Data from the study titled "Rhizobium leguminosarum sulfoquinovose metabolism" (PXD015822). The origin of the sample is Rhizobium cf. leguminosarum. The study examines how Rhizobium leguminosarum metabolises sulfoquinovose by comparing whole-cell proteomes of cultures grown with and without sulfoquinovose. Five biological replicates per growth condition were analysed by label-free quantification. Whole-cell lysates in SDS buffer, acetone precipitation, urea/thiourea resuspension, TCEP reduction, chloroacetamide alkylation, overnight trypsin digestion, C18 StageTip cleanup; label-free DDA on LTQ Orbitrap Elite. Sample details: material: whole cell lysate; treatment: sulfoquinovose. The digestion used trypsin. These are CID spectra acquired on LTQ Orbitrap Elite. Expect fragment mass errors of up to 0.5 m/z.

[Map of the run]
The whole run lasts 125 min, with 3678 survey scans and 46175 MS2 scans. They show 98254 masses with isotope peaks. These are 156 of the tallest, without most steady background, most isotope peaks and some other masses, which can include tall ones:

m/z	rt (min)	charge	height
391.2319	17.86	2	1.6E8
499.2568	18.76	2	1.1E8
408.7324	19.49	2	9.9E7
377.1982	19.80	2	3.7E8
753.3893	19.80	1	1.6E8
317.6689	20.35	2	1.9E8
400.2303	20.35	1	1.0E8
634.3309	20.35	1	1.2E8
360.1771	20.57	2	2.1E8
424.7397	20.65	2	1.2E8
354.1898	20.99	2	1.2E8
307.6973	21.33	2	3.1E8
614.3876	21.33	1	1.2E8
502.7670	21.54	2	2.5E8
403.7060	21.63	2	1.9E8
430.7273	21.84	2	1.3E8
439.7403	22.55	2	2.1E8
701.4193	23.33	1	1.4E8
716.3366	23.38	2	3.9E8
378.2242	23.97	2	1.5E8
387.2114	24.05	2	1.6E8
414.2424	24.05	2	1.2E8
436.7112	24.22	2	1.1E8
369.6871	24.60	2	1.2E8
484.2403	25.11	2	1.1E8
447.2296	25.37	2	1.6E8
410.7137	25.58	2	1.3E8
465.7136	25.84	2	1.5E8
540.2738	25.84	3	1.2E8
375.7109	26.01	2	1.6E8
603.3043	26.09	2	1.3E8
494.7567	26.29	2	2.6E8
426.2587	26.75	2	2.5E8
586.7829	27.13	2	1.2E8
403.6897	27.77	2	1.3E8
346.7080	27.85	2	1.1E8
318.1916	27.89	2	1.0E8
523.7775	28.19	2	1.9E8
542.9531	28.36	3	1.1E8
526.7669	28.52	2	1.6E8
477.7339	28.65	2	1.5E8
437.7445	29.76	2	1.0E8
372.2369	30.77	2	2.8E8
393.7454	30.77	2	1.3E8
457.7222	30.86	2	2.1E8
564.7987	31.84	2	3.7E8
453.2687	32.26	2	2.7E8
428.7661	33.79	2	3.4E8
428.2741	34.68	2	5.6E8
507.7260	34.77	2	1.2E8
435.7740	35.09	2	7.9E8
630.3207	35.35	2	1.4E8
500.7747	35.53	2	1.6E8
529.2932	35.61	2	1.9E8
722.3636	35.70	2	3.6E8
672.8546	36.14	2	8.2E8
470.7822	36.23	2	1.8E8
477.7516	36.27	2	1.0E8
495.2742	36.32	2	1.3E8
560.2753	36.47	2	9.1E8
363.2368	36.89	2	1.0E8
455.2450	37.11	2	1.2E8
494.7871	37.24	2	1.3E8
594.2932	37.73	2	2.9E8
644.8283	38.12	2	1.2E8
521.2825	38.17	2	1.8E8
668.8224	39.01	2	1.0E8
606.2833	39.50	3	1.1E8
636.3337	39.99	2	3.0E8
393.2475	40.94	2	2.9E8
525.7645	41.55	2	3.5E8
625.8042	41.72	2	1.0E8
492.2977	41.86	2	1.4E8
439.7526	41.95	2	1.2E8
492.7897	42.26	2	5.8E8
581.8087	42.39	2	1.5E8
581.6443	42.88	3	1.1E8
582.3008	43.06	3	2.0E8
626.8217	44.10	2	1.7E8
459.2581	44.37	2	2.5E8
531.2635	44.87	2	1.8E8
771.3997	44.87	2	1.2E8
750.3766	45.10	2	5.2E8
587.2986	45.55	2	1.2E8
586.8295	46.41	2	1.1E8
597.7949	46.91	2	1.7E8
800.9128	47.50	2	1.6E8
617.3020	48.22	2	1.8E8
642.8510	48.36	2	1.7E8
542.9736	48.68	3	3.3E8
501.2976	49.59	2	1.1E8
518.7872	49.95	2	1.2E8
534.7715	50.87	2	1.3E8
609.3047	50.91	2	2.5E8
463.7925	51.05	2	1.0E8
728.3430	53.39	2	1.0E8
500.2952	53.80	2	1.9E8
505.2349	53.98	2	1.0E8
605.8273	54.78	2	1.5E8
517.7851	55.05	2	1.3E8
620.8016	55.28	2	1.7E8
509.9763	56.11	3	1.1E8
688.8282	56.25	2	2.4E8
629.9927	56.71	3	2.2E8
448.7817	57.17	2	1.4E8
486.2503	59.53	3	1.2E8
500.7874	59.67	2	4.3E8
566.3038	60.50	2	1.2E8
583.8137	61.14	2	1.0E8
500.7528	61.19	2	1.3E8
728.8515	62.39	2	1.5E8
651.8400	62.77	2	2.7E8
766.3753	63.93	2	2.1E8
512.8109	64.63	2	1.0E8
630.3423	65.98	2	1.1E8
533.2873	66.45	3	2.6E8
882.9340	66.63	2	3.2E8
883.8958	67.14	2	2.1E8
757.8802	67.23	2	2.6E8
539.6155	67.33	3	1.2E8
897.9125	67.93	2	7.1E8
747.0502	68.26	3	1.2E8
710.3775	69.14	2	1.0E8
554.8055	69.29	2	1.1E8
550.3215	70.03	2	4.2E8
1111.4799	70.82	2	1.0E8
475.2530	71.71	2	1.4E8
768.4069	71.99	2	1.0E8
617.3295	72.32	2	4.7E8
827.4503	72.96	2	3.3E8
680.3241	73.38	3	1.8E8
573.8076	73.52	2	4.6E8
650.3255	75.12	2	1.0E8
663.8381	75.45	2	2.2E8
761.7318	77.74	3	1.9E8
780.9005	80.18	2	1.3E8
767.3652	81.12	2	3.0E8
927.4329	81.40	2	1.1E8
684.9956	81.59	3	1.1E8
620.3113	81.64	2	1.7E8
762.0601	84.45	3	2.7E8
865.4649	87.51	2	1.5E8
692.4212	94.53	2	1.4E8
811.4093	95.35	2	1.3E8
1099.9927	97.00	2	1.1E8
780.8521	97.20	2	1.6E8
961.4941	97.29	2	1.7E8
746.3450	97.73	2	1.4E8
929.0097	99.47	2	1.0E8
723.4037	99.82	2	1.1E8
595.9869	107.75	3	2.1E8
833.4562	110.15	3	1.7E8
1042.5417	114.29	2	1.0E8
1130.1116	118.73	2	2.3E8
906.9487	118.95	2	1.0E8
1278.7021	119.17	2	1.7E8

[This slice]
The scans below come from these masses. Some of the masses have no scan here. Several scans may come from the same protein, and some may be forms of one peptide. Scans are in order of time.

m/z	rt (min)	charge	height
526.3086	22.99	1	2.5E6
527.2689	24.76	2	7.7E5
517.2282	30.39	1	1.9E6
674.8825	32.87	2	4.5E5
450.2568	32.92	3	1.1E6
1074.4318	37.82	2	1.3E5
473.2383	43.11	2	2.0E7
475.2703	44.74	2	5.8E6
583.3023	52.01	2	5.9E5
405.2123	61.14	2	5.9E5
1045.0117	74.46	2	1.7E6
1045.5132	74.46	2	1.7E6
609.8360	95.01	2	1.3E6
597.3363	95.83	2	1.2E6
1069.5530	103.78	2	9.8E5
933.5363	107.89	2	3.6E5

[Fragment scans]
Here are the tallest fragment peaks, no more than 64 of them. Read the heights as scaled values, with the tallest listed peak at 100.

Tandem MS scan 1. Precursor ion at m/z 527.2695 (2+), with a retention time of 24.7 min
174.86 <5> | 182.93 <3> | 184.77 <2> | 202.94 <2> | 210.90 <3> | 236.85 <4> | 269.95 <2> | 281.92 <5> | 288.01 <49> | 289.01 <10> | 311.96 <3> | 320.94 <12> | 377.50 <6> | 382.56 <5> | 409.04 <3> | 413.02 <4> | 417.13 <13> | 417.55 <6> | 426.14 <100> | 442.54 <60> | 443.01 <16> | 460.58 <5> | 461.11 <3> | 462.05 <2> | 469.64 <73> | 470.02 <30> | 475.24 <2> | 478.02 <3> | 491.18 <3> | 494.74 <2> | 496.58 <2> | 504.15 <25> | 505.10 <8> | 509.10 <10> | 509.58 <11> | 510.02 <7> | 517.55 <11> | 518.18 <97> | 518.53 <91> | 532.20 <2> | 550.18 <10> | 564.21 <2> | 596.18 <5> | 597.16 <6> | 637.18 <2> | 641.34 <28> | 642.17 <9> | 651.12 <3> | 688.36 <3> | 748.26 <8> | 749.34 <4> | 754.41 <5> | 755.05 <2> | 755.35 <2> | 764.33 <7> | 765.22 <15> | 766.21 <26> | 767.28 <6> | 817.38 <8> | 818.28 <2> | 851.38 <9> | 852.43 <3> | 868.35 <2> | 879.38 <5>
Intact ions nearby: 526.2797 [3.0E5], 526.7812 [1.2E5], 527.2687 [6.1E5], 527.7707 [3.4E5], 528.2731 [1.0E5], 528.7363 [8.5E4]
Candidate: DSPLHSEIR (99%)
Assigned peaks:
| m/z | ion |
|---|---|
| 288.01 | y2 |
| 417.13 | y3 |
| 504.15 | y4 |
| 641.34 | y5 |
| 320.94 | y5²⁺ |
| 754.41 | y6 |
| 851.38 | y7 |
| 426.14 | y7²⁺ |
| 469.64 | y8²⁺ |
| 202.94 | b2 |
| 413.02 | b4 |
| 550.18 | b5 |
| 637.18 | b6 |
| 766.21 | b7 |
| 879.38 | b8 |
| 281.92 | b3-H2O |
| 532.20 | b5-H2O |
| 748.26 | b7-H2O |
| 518.18 | prec-H2O²⁺ |
| 505.10 | y4+i |
| 642.17 | y5+i |
| 749.34 | b7-H2O+i |
| 767.28 | b7+i |
| 852.43 | y7+i |

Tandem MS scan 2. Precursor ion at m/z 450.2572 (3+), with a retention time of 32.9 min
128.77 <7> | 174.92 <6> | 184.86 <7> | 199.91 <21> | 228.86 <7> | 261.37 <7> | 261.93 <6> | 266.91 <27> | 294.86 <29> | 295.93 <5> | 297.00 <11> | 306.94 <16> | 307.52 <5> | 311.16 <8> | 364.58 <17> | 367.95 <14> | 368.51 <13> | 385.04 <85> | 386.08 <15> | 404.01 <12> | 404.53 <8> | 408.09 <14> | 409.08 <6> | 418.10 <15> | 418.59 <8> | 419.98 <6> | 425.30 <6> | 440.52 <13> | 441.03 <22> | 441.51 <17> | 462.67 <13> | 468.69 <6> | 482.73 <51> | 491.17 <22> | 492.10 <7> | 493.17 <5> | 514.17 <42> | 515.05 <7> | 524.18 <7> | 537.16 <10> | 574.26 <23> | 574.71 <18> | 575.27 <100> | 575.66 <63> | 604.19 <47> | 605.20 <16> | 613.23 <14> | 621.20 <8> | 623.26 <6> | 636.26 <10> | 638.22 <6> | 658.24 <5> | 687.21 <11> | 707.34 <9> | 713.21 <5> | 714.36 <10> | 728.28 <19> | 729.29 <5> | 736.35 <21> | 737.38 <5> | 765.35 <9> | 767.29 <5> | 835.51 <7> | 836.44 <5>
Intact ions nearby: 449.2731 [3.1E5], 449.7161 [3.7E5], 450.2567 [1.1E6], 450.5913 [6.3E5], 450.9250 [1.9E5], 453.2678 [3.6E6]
Candidate: AKPGAPVDVEPLR (99%)
Assigned peaks:
| m/z | ion |
|---|---|
| 174.92 | y1 |
| 385.04 | y3 |
| 514.17 | y4 |
| 613.23 | y5 |
| 728.28 | y6 |
| 364.58 | y6²⁺ |
| 462.67 | y8²⁺ |
| 575.27 | y11²⁺ |
| 199.91 | b2 |
| 297.00 | b3 |
| 621.20 | b7 |
| 311.16 | b7²⁺ |
| 736.35 | b8 |
| 368.51 | b8²⁺ |
| 418.10 | b9²⁺ |
| 482.73 | b10²⁺ |
| 408.09 | b5-NH3 |
| 386.08 | y3+i |
| 515.05 | y4+i |
| 729.29 | y6+i |
| 737.38 | b8+i |

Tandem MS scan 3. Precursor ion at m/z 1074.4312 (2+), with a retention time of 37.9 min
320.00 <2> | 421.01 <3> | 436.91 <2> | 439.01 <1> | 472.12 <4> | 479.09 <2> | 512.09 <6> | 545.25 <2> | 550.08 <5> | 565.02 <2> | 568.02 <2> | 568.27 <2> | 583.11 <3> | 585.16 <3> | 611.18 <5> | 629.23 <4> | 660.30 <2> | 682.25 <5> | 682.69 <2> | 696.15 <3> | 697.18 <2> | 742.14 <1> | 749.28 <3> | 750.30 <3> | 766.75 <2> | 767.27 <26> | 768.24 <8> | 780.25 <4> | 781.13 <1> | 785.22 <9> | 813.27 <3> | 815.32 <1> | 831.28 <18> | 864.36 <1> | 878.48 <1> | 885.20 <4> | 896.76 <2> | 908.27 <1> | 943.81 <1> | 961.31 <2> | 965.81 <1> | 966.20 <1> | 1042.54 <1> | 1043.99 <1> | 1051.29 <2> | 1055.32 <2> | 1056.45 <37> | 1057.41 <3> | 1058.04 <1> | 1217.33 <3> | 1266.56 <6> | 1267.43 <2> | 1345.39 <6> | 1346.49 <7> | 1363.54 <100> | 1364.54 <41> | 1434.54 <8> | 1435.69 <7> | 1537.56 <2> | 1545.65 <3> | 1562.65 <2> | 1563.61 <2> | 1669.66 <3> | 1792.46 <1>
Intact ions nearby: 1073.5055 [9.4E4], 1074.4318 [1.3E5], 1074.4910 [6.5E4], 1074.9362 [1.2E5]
Candidate: EPETEQAPPTC[Carbamidomethyl]QWDGC[Carbamidomethyl]DK (99%)
Assigned peaks:
| m/z | ion |
|---|---|
| 479.09 | y4 |
| 780.25 | y6 |
| 585.16 | y9²⁺ |
| 1266.56 | y10 |
| 1363.54 | y11 |
| 682.25 | y11²⁺ |
| 1434.54 | y12 |
| 1562.65 | y13 |
| 896.76 | y15²⁺ |
| 785.22 | b7 |
| 1669.66 | b14 |
| 1345.39 | y11-H2O |
| 1346.49 | y11-NH3 |
| 1545.65 | y13-NH3 |
| 696.15 | b6-H2O |
| 767.27 | b7-H2O |
| 864.36 | b8-H2O |
| 781.13 | y6+i |
| 1267.43 | y10+i |
| 1364.54 | y11+i |
| 1435.69 | y12+i |
| 1563.61 | y13+i |

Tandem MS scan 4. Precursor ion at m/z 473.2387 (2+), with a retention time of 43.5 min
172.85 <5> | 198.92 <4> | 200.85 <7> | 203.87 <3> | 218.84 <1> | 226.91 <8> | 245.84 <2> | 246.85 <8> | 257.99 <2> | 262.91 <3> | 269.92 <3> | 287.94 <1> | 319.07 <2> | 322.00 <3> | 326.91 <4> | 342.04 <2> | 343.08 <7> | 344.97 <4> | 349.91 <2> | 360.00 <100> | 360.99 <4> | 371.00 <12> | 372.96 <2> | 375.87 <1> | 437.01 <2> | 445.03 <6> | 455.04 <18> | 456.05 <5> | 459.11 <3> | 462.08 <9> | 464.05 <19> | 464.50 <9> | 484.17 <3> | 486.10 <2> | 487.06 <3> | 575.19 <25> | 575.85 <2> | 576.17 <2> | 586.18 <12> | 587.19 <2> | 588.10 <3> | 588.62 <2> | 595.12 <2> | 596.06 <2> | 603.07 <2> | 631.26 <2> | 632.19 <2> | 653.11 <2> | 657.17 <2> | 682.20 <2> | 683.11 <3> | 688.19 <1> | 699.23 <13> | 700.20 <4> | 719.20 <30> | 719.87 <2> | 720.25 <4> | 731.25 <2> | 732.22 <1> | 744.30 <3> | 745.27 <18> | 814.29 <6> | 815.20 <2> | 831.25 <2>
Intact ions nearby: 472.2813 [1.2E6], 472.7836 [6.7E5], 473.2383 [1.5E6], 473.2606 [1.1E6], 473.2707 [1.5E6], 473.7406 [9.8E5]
Candidate: none found

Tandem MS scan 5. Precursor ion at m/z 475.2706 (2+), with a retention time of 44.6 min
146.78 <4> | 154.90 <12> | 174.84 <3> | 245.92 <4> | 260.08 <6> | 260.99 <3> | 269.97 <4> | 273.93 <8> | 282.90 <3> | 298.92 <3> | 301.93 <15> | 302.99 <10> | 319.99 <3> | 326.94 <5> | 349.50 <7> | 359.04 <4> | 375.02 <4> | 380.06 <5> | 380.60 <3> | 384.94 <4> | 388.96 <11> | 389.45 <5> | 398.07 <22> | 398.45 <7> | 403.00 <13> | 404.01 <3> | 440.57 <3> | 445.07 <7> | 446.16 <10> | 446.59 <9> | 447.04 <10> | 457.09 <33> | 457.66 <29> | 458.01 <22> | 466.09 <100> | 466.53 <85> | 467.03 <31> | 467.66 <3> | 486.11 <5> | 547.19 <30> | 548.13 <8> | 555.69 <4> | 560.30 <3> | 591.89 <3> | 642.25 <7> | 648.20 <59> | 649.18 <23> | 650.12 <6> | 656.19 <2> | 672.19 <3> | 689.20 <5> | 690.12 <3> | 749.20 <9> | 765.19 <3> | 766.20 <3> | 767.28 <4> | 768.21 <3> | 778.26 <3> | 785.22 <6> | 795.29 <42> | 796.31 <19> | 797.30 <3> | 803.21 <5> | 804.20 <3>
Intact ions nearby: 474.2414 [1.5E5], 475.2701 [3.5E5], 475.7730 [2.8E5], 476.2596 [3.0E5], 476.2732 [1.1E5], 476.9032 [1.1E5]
Candidate: GPFTTSVLK (99%)
Assigned peaks:
| m/z | ion |
|---|---|
| 260.08 | y2 |
| 359.04 | y3 |
| 446.16 | y4 |
| 547.19 | y5 |
| 648.20 | y6 |
| 795.29 | y7 |
| 398.07 | y7²⁺ |
| 446.59 | y8²⁺ |
| 154.90 | b2 |
| 301.93 | b3 |
| 403.00 | b4 |
| 803.21 | b8 |
| 778.26 | y7-NH3 |
| 384.94 | b4-H2O |
| 486.11 | b5-H2O |
| 672.19 | b7-H2O |
| 785.22 | b8-H2O |
| 375.02 | a4 |
| 466.09 | prec-H2O²⁺ |
| 404.01 | b4+i |
| 548.13 | y5+i |
| 649.18 | y6+i |
| 796.31 | y7+i |
| 804.20 | b8+i |

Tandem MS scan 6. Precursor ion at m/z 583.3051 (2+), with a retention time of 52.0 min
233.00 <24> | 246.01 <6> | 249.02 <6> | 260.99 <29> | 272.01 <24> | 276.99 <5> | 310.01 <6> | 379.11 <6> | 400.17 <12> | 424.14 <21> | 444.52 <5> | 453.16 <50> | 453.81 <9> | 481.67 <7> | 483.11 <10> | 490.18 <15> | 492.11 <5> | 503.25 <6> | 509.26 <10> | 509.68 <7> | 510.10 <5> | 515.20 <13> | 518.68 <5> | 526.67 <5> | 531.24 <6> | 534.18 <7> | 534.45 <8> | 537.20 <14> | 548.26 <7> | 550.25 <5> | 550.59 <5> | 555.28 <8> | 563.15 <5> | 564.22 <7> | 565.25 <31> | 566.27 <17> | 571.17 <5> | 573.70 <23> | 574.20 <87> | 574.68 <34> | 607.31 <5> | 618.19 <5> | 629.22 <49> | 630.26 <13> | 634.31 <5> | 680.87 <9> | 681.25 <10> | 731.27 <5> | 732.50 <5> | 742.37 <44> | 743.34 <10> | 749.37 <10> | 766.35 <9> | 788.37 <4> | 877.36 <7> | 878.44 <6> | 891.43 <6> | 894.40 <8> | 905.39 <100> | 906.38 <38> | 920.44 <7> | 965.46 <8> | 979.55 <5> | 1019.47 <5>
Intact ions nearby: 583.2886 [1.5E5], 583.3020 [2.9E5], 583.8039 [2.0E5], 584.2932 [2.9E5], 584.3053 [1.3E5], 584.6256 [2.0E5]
Candidate: FLYLNDQPR (99%)
Assigned peaks:
| m/z | ion |
|---|---|
| 272.01 | y2 |
| 400.17 | y3 |
| 515.20 | y4 |
| 629.22 | y5 |
| 742.37 | y6 |
| 905.39 | y7 |
| 453.16 | y7²⁺ |
| 509.68 | y8²⁺ |
| 260.99 | b2 |
| 424.14 | b3 |
| 537.20 | b4 |
| 766.35 | b6 |
| 894.40 | b7 |
| 634.31 | b5-NH3 |
| 749.37 | b6-NH3 |
| 877.36 | b7-NH3 |
| 233.00 | a2 |
| 509.26 | a4 |
| 574.20 | prec-H2O²⁺ |
| 630.26 | y5+i |
| 743.34 | y6+i |
| 906.38 | y7+i |

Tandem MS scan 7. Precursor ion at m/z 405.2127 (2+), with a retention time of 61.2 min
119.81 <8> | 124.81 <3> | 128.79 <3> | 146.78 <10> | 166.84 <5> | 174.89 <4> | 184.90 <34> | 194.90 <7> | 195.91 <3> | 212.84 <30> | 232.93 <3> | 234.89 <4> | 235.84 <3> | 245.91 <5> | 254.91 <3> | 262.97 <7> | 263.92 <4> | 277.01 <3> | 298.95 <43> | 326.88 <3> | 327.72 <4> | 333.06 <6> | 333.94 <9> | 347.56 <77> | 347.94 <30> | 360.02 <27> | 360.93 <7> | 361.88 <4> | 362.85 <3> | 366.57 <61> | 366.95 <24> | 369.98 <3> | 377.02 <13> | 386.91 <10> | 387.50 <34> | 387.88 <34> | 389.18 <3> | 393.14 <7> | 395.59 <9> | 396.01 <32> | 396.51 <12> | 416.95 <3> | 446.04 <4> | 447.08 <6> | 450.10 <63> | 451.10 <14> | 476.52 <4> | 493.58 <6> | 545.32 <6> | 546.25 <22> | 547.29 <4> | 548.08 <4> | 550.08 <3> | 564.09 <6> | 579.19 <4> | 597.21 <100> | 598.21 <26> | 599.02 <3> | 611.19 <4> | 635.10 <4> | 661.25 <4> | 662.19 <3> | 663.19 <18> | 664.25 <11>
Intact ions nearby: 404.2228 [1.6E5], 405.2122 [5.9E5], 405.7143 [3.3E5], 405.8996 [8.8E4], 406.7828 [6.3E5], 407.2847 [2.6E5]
Candidate: DPFGFVK (98%)
Assigned peaks:
| m/z | ion |
|---|---|
| 393.14 | y3 |
| 450.10 | y4 |
| 597.21 | y5 |
| 298.95 | y5²⁺ |
| 347.56 | y6²⁺ |
| 212.84 | b2 |
| 360.02 | b3 |
| 416.95 | b4 |
| 564.09 | b5 |
| 663.19 | b6 |
| 194.90 | b2-H2O |
| 184.90 | a2 |
| 396.01 | prec-H2O²⁺ |
| 360.93 | b3+i |
| 451.10 | y4+i |
| 598.21 | y5+i |

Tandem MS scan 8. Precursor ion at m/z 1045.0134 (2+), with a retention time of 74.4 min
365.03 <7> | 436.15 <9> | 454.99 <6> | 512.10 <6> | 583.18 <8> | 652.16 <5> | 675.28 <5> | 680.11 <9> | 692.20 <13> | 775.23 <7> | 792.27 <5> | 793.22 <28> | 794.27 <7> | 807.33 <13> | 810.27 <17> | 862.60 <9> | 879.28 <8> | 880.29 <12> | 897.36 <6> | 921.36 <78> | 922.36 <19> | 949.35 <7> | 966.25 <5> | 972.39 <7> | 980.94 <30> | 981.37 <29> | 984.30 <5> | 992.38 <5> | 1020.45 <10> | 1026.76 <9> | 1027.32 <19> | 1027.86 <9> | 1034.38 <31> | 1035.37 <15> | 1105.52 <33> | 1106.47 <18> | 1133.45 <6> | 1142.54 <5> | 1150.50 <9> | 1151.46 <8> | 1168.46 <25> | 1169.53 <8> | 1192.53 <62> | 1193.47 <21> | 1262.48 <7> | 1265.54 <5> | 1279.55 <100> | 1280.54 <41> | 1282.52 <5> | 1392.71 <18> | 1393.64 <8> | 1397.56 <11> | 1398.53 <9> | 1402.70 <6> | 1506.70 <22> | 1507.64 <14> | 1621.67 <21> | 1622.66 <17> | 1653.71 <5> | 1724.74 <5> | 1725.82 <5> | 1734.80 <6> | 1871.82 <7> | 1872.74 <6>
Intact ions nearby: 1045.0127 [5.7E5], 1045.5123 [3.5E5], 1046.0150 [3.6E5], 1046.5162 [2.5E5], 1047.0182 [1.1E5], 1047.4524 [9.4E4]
Candidate: AGPELDNLSSAINDQQAFAK (99%)
Assigned peaks:
| m/z | ion |
|---|---|
| 365.03 | y3 |
| 436.15 | y4 |
| 692.20 | y6 |
| 807.33 | y7 |
| 921.36 | y8 |
| 1034.38 | y9 |
| 1105.52 | y10 |
| 1192.53 | y11 |
| 1279.55 | y12 |
| 1392.71 | y13 |
| 1506.70 | y14 |
| 1621.67 | y15 |
| 1734.80 | y16 |
| 980.94 | y18²⁺ |
| 583.18 | b6 |
| 810.27 | b8 |
| 897.36 | b9 |
| 984.30 | b10 |
| 1168.46 | b12 |
| 1282.52 | b13 |
| 1397.56 | b14 |
| 1653.71 | b16 |
| 1724.74 | b17 |
| 1871.82 | b18 |
| 675.28 | y6-NH3 |
| 1262.48 | y12-NH3 |
| 680.11 | b7-NH3 |
| 792.27 | b8-H2O |
| 793.22 | b8-NH3 |
| 879.28 | b9-H2O |
| 880.29 | b9-NH3 |
| 966.25 | b10-H2O |
| 1150.50 | b12-H2O |
| 1265.54 | b13-NH3 |
| 794.27 | b8-NH3+i |
| 922.36 | y8+i |
| 1035.37 | y9+i |
| 1106.47 | y10+i |
| 1169.53 | b12+i |
| 1193.47 | y11+i |
| 1280.54 | y12+i |
| 1393.64 | y13+i |
| 1398.53 | b14+i |
| 1622.66 | y15+i |
| 1725.82 | b17+i |
| 1872.74 | b18+i |

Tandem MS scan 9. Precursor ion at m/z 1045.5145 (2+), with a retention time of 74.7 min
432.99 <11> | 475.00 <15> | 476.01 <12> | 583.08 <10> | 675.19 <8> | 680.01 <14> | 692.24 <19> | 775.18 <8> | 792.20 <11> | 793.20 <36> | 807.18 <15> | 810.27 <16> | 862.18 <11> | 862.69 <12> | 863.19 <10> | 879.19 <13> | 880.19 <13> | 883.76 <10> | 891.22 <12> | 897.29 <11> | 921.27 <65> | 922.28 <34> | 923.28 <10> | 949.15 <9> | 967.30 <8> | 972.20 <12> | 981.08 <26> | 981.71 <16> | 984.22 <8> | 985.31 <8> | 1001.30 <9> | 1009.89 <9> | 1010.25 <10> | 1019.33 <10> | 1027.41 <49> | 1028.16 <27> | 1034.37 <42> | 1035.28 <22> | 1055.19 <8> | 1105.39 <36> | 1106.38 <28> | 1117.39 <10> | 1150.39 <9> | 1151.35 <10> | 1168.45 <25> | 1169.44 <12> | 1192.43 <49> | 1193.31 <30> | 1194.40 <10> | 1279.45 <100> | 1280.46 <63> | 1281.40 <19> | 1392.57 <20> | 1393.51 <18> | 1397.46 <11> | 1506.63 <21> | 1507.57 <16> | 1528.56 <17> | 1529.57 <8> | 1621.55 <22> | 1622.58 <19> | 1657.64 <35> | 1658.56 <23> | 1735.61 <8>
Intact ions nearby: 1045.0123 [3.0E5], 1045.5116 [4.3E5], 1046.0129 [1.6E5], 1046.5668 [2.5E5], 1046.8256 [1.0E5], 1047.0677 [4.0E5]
Candidate: AGPELDNLSSAINDQQAFAK isolated at M+1 (99%)
Assigned peaks:
| m/z | ion |
|---|---|
| 692.24 | y6 |
| 807.18 | y7 |
| 921.27 | y8 |
| 1034.37 | y9 |
| 1105.39 | y10 |
| 1192.43 | y11 |
| 1279.45 | y12 |
| 1392.57 | y13 |
| 1506.63 | y14 |
| 1621.55 | y15 |
| 981.08 | y18²⁺ |
| 583.08 | b6 |
| 810.27 | b8 |
| 897.29 | b9 |
| 984.22 | b10 |
| 1055.19 | b11 |
| 1168.45 | b12 |
| 1397.46 | b14 |
| 675.19 | y6-NH3 |
| 792.20 | b8-H2O |
| 793.20 | b8-NH3 |
| 879.19 | b9-H2O |
| 967.30 | b10-NH3 |
| 1150.39 | b12-H2O |
| 1151.35 | b12-NH3 |
| 922.28 | y8+i |
| 1035.28 | y9+i |
| 1106.38 | y10+i |
| 1169.44 | b12+i |
| 1193.31 | y11+i |
| 1280.46 | y12+i |
| 1393.51 | y13+i |
| 1622.58 | y15+i |

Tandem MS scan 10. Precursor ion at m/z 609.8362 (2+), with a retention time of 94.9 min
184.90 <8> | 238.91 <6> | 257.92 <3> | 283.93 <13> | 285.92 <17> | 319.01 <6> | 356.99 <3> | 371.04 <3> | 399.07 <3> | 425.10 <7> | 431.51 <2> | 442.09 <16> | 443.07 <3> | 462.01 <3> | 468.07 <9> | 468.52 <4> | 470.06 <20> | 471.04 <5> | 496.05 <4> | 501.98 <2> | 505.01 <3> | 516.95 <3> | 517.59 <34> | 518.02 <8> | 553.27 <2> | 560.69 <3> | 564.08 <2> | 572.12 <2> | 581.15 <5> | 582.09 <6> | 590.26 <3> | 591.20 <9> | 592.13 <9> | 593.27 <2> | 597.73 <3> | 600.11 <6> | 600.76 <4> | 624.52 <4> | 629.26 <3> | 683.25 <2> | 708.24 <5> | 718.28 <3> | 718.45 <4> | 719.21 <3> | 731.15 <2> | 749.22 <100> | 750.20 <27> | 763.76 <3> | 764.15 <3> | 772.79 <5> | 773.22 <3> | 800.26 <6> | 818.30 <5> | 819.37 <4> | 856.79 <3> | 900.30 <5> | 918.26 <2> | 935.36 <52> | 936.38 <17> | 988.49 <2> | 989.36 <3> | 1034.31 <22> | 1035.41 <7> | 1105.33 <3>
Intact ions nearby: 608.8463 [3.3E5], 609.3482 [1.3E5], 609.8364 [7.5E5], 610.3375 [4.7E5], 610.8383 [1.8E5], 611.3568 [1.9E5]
Candidate: LAVWPFWATK (99%)
Assigned peaks:
| m/z | ion |
|---|---|
| 319.01 | y3 |
| 505.01 | y4 |
| 749.22 | y6 |
| 935.36 | y7 |
| 468.07 | y7²⁺ |
| 1034.31 | y8 |
| 517.59 | y8²⁺ |
| 1105.33 | y9 |
| 184.90 | b2 |
| 283.93 | b3 |
| 470.06 | b4 |
| 900.30 | b7 |
| 731.15 | y6-H2O |
| 918.26 | y7-NH3 |
| 442.09 | a4 |
| 471.04 | b4+i |
| 750.20 | y6+i |
| 936.38 | y7+i |
| 1035.41 | y8+i |

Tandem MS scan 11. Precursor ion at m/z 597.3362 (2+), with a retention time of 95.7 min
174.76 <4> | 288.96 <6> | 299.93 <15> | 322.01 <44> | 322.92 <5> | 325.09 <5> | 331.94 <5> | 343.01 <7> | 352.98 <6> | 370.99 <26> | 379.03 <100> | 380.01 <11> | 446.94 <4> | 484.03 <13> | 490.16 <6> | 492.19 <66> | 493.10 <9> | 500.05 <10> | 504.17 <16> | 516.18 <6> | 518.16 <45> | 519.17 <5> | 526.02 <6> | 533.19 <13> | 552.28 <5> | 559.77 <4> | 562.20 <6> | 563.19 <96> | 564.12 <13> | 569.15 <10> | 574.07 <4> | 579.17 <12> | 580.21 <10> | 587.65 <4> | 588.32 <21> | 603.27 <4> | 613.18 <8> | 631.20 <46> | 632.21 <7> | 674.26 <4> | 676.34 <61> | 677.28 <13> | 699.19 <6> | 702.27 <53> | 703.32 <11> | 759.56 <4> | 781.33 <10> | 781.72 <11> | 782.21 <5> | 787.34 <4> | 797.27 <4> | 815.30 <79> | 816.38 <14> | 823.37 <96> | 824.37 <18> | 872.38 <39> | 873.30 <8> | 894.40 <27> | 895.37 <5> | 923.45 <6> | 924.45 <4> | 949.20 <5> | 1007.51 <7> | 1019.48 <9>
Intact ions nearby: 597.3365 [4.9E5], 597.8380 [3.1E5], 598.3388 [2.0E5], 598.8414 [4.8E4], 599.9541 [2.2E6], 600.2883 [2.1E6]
Candidate: ADLAFIAIGFR (99%)
Assigned peaks:
| m/z | ion |
|---|---|
| 322.01 | y2 |
| 379.03 | y3 |
| 492.19 | y4 |
| 563.19 | y5 |
| 676.34 | y6 |
| 823.37 | y7 |
| 894.40 | y8 |
| 1007.51 | y9 |
| 504.17 | y9²⁺ |
| 299.93 | b3 |
| 370.99 | b4 |
| 518.16 | b5 |
| 631.20 | b6 |
| 702.27 | b7 |
| 815.30 | b8 |
| 872.38 | b9 |
| 1019.48 | b10 |
| 352.98 | b4-H2O |
| 500.05 | b5-H2O |
| 613.18 | b6-H2O |
| 797.27 | b8-H2O |
| 343.01 | a4 |
| 490.16 | a5 |
| 603.27 | a6 |
| 674.26 | a7 |
| 787.34 | a8 |
| 588.32 | prec-H2O²⁺ |
| 380.01 | y3+i |
| 493.10 | y4+i |
| 519.17 | b5+i |
| 564.12 | y5+i |
| 632.21 | b6+i |
| 677.28 | y6+i |
| 703.32 | b7+i |
| 816.38 | b8+i |
| 824.37 | y7+i |
| 873.30 | b9+i |
| 895.37 | y8+i |

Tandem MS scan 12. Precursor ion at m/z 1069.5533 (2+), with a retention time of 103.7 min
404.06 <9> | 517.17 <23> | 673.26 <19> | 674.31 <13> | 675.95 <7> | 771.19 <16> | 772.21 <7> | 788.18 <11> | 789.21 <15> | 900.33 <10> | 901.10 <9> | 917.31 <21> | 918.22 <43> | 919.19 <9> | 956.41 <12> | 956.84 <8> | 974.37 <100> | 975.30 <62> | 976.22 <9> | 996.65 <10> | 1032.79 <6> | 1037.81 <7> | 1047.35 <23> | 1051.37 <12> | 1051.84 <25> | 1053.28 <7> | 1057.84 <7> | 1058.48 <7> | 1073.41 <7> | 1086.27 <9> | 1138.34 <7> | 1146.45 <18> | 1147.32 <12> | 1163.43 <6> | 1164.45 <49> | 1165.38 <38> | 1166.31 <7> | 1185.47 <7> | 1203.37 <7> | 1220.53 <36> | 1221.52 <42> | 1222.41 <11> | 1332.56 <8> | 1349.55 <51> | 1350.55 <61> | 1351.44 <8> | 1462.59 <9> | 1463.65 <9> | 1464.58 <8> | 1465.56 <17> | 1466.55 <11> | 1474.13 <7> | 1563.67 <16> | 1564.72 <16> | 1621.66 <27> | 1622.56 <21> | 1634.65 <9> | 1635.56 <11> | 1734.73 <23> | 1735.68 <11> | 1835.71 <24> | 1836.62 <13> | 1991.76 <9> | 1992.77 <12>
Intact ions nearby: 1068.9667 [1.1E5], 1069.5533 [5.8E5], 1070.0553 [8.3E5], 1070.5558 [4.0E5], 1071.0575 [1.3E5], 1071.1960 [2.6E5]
Candidate: EFQVATLEFVGEDGVLTGVK (99%)
Assigned peaks:
| m/z | ion |
|---|---|
| 404.06 | y4 |
| 517.17 | y5 |
| 673.26 | y7 |
| 788.18 | y8 |
| 917.31 | y9 |
| 974.37 | y10 |
| 1073.41 | y11 |
| 1220.53 | y12 |
| 1349.55 | y13 |
| 1462.59 | y14 |
| 1563.67 | y15 |
| 1634.65 | y16 |
| 789.21 | b7 |
| 918.22 | b8 |
| 1164.45 | b10 |
| 1221.52 | b11 |
| 1350.55 | b12 |
| 1465.56 | b13 |
| 1621.66 | b15 |
| 1734.73 | b16 |
| 1835.71 | b17 |
| 956.41 | y10-H2O |
| 1047.35 | b9-H2O |
| 1146.45 | b10-H2O |
| 771.19 | b7-H2O or y8-NH3 |
| 900.33 | b8-H2O or y9-NH3 |
| 919.19 | b8+i |
| 975.30 | y10+i |
| 1147.32 | b10-H2O+i |
| 1165.38 | b10+i |
| 1222.41 | b11+i |
| 1351.44 | b12+i |
| 1463.65 | y14+i |
| 1466.55 | b13+i |
| 1564.72 | y15+i |
| 1622.56 | b15+i |
| 1635.56 | y16+i |
| 1735.68 | b16+i |
| 1836.62 | b17+i |

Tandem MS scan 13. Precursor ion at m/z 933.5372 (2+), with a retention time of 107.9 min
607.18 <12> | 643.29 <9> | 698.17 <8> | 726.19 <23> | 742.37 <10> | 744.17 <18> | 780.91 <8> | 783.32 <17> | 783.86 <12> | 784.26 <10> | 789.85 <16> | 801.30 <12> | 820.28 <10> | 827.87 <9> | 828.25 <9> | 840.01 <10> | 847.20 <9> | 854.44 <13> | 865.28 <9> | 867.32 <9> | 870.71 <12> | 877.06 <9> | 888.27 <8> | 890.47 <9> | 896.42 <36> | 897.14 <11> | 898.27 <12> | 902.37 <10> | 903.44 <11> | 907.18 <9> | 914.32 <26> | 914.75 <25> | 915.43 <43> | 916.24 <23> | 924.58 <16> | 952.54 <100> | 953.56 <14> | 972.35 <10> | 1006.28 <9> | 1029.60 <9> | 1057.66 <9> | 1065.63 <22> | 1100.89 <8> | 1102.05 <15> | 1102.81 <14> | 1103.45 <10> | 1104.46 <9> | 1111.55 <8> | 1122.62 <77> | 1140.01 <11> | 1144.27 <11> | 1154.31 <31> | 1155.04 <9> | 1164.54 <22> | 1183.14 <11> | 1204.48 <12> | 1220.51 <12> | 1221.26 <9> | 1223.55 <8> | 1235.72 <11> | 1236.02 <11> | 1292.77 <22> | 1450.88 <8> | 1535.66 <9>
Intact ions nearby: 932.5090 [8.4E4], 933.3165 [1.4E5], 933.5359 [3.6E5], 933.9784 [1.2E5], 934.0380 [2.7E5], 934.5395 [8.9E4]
Candidate: SAEQGTGLGLPIVQAILAK (99%)
Assigned peaks:
| m/z | ion |
|---|---|
| 643.29 | y6 |
| 742.37 | y7 |
| 952.54 | y9 |
| 1065.63 | y10 |
| 1122.62 | y11 |
| 1235.72 | y12 |
| 1292.77 | y13 |
| 1450.88 | y15 |
| 854.44 | y17²⁺ |
| 744.17 | b8 |
| 801.30 | b9 |
| 914.32 | b10 |
| 1223.55 | b13 |
| 783.32 | b9-H2O |
| 896.42 | b10-H2O |
| 726.19 | b8-H2O or y15²⁺ |
| 924.58 | prec-H2O²⁺ |
| 953.56 | y9+i |

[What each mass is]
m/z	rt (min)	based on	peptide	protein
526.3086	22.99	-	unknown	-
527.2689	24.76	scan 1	DSPLHSEIR	Molecular chaperone DnaJ (A0A2K9Z8U0)
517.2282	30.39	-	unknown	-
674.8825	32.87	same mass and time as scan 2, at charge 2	AKPGAPVDVEPLR	cobT
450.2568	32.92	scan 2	AKPGAPVDVEPLR	cobT
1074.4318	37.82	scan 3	EPETEQAPPTC[Carbamidomethyl]QWDGC[Carbamidomethyl]DK	Molecular chaperone DnaJ (A0A2K9Z8U0)
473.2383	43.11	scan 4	unknown	-
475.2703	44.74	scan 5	GPFTTSVLK	Glutamate synthase (NADPH/NADH) small chain (A0A7W9ZUT2)
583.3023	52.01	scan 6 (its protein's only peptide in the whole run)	FLYLNDQPR	C-type cytochrome (A0A6P0BFW6) (rests on one peptide)
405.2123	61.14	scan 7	DPFGFVK	Molecular chaperone DnaJ (A0A2K9Z8U0)
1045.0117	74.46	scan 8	AGPELDNLSSAINDQQAFAK	a variant or close relative of cobT
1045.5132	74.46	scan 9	AGPELDNLSSAINDQQAFAK isolated at M+1	a variant or close relative of cobT
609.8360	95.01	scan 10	LAVWPFWATK	Glutamate synthase (NADPH/NADH) small chain (A0A7W9ZUT2)
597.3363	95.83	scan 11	ADLAFIAIGFR	Glutamate synthase (NADPH/NADH) small chain (A0A7W9ZUT2)
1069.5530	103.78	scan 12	EFQVATLEFVGEDGVLTGVK	Glutamate synthase (NADPH/NADH) small chain (A0A7W9ZUT2)
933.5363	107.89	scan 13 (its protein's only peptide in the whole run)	SAEQGTGLGLPIVQAILAK	histidine kinase (A0AAE2MI99) (rests on one peptide)

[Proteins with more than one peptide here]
- Scans 1, 3 and 7: 3 peptides of Molecular chaperone DnaJ (CUJ84_Chr004357, A0A2K9Z8U0, Rhizobium leguminosarum). These scans cover residues 131-148, 215-223 and 232-238 of its 318 residues.
- Scans 2, 8 and 9: 2 peptides of Cobaltochelatase subunit CobT (cobT, A0A7Y2R8L9, Rhizobium laguerreae) or of its close relatives.
- Scans 5, 10, 11 and 12: 4 peptides of Glutamate synthase (NADPH/NADH) small chain (GGE66_003091, A0A7W9ZUT2, Rhizobium leguminosarum). These scans cover residues 332-341, 355-374 and 394-413 of its 484 residues.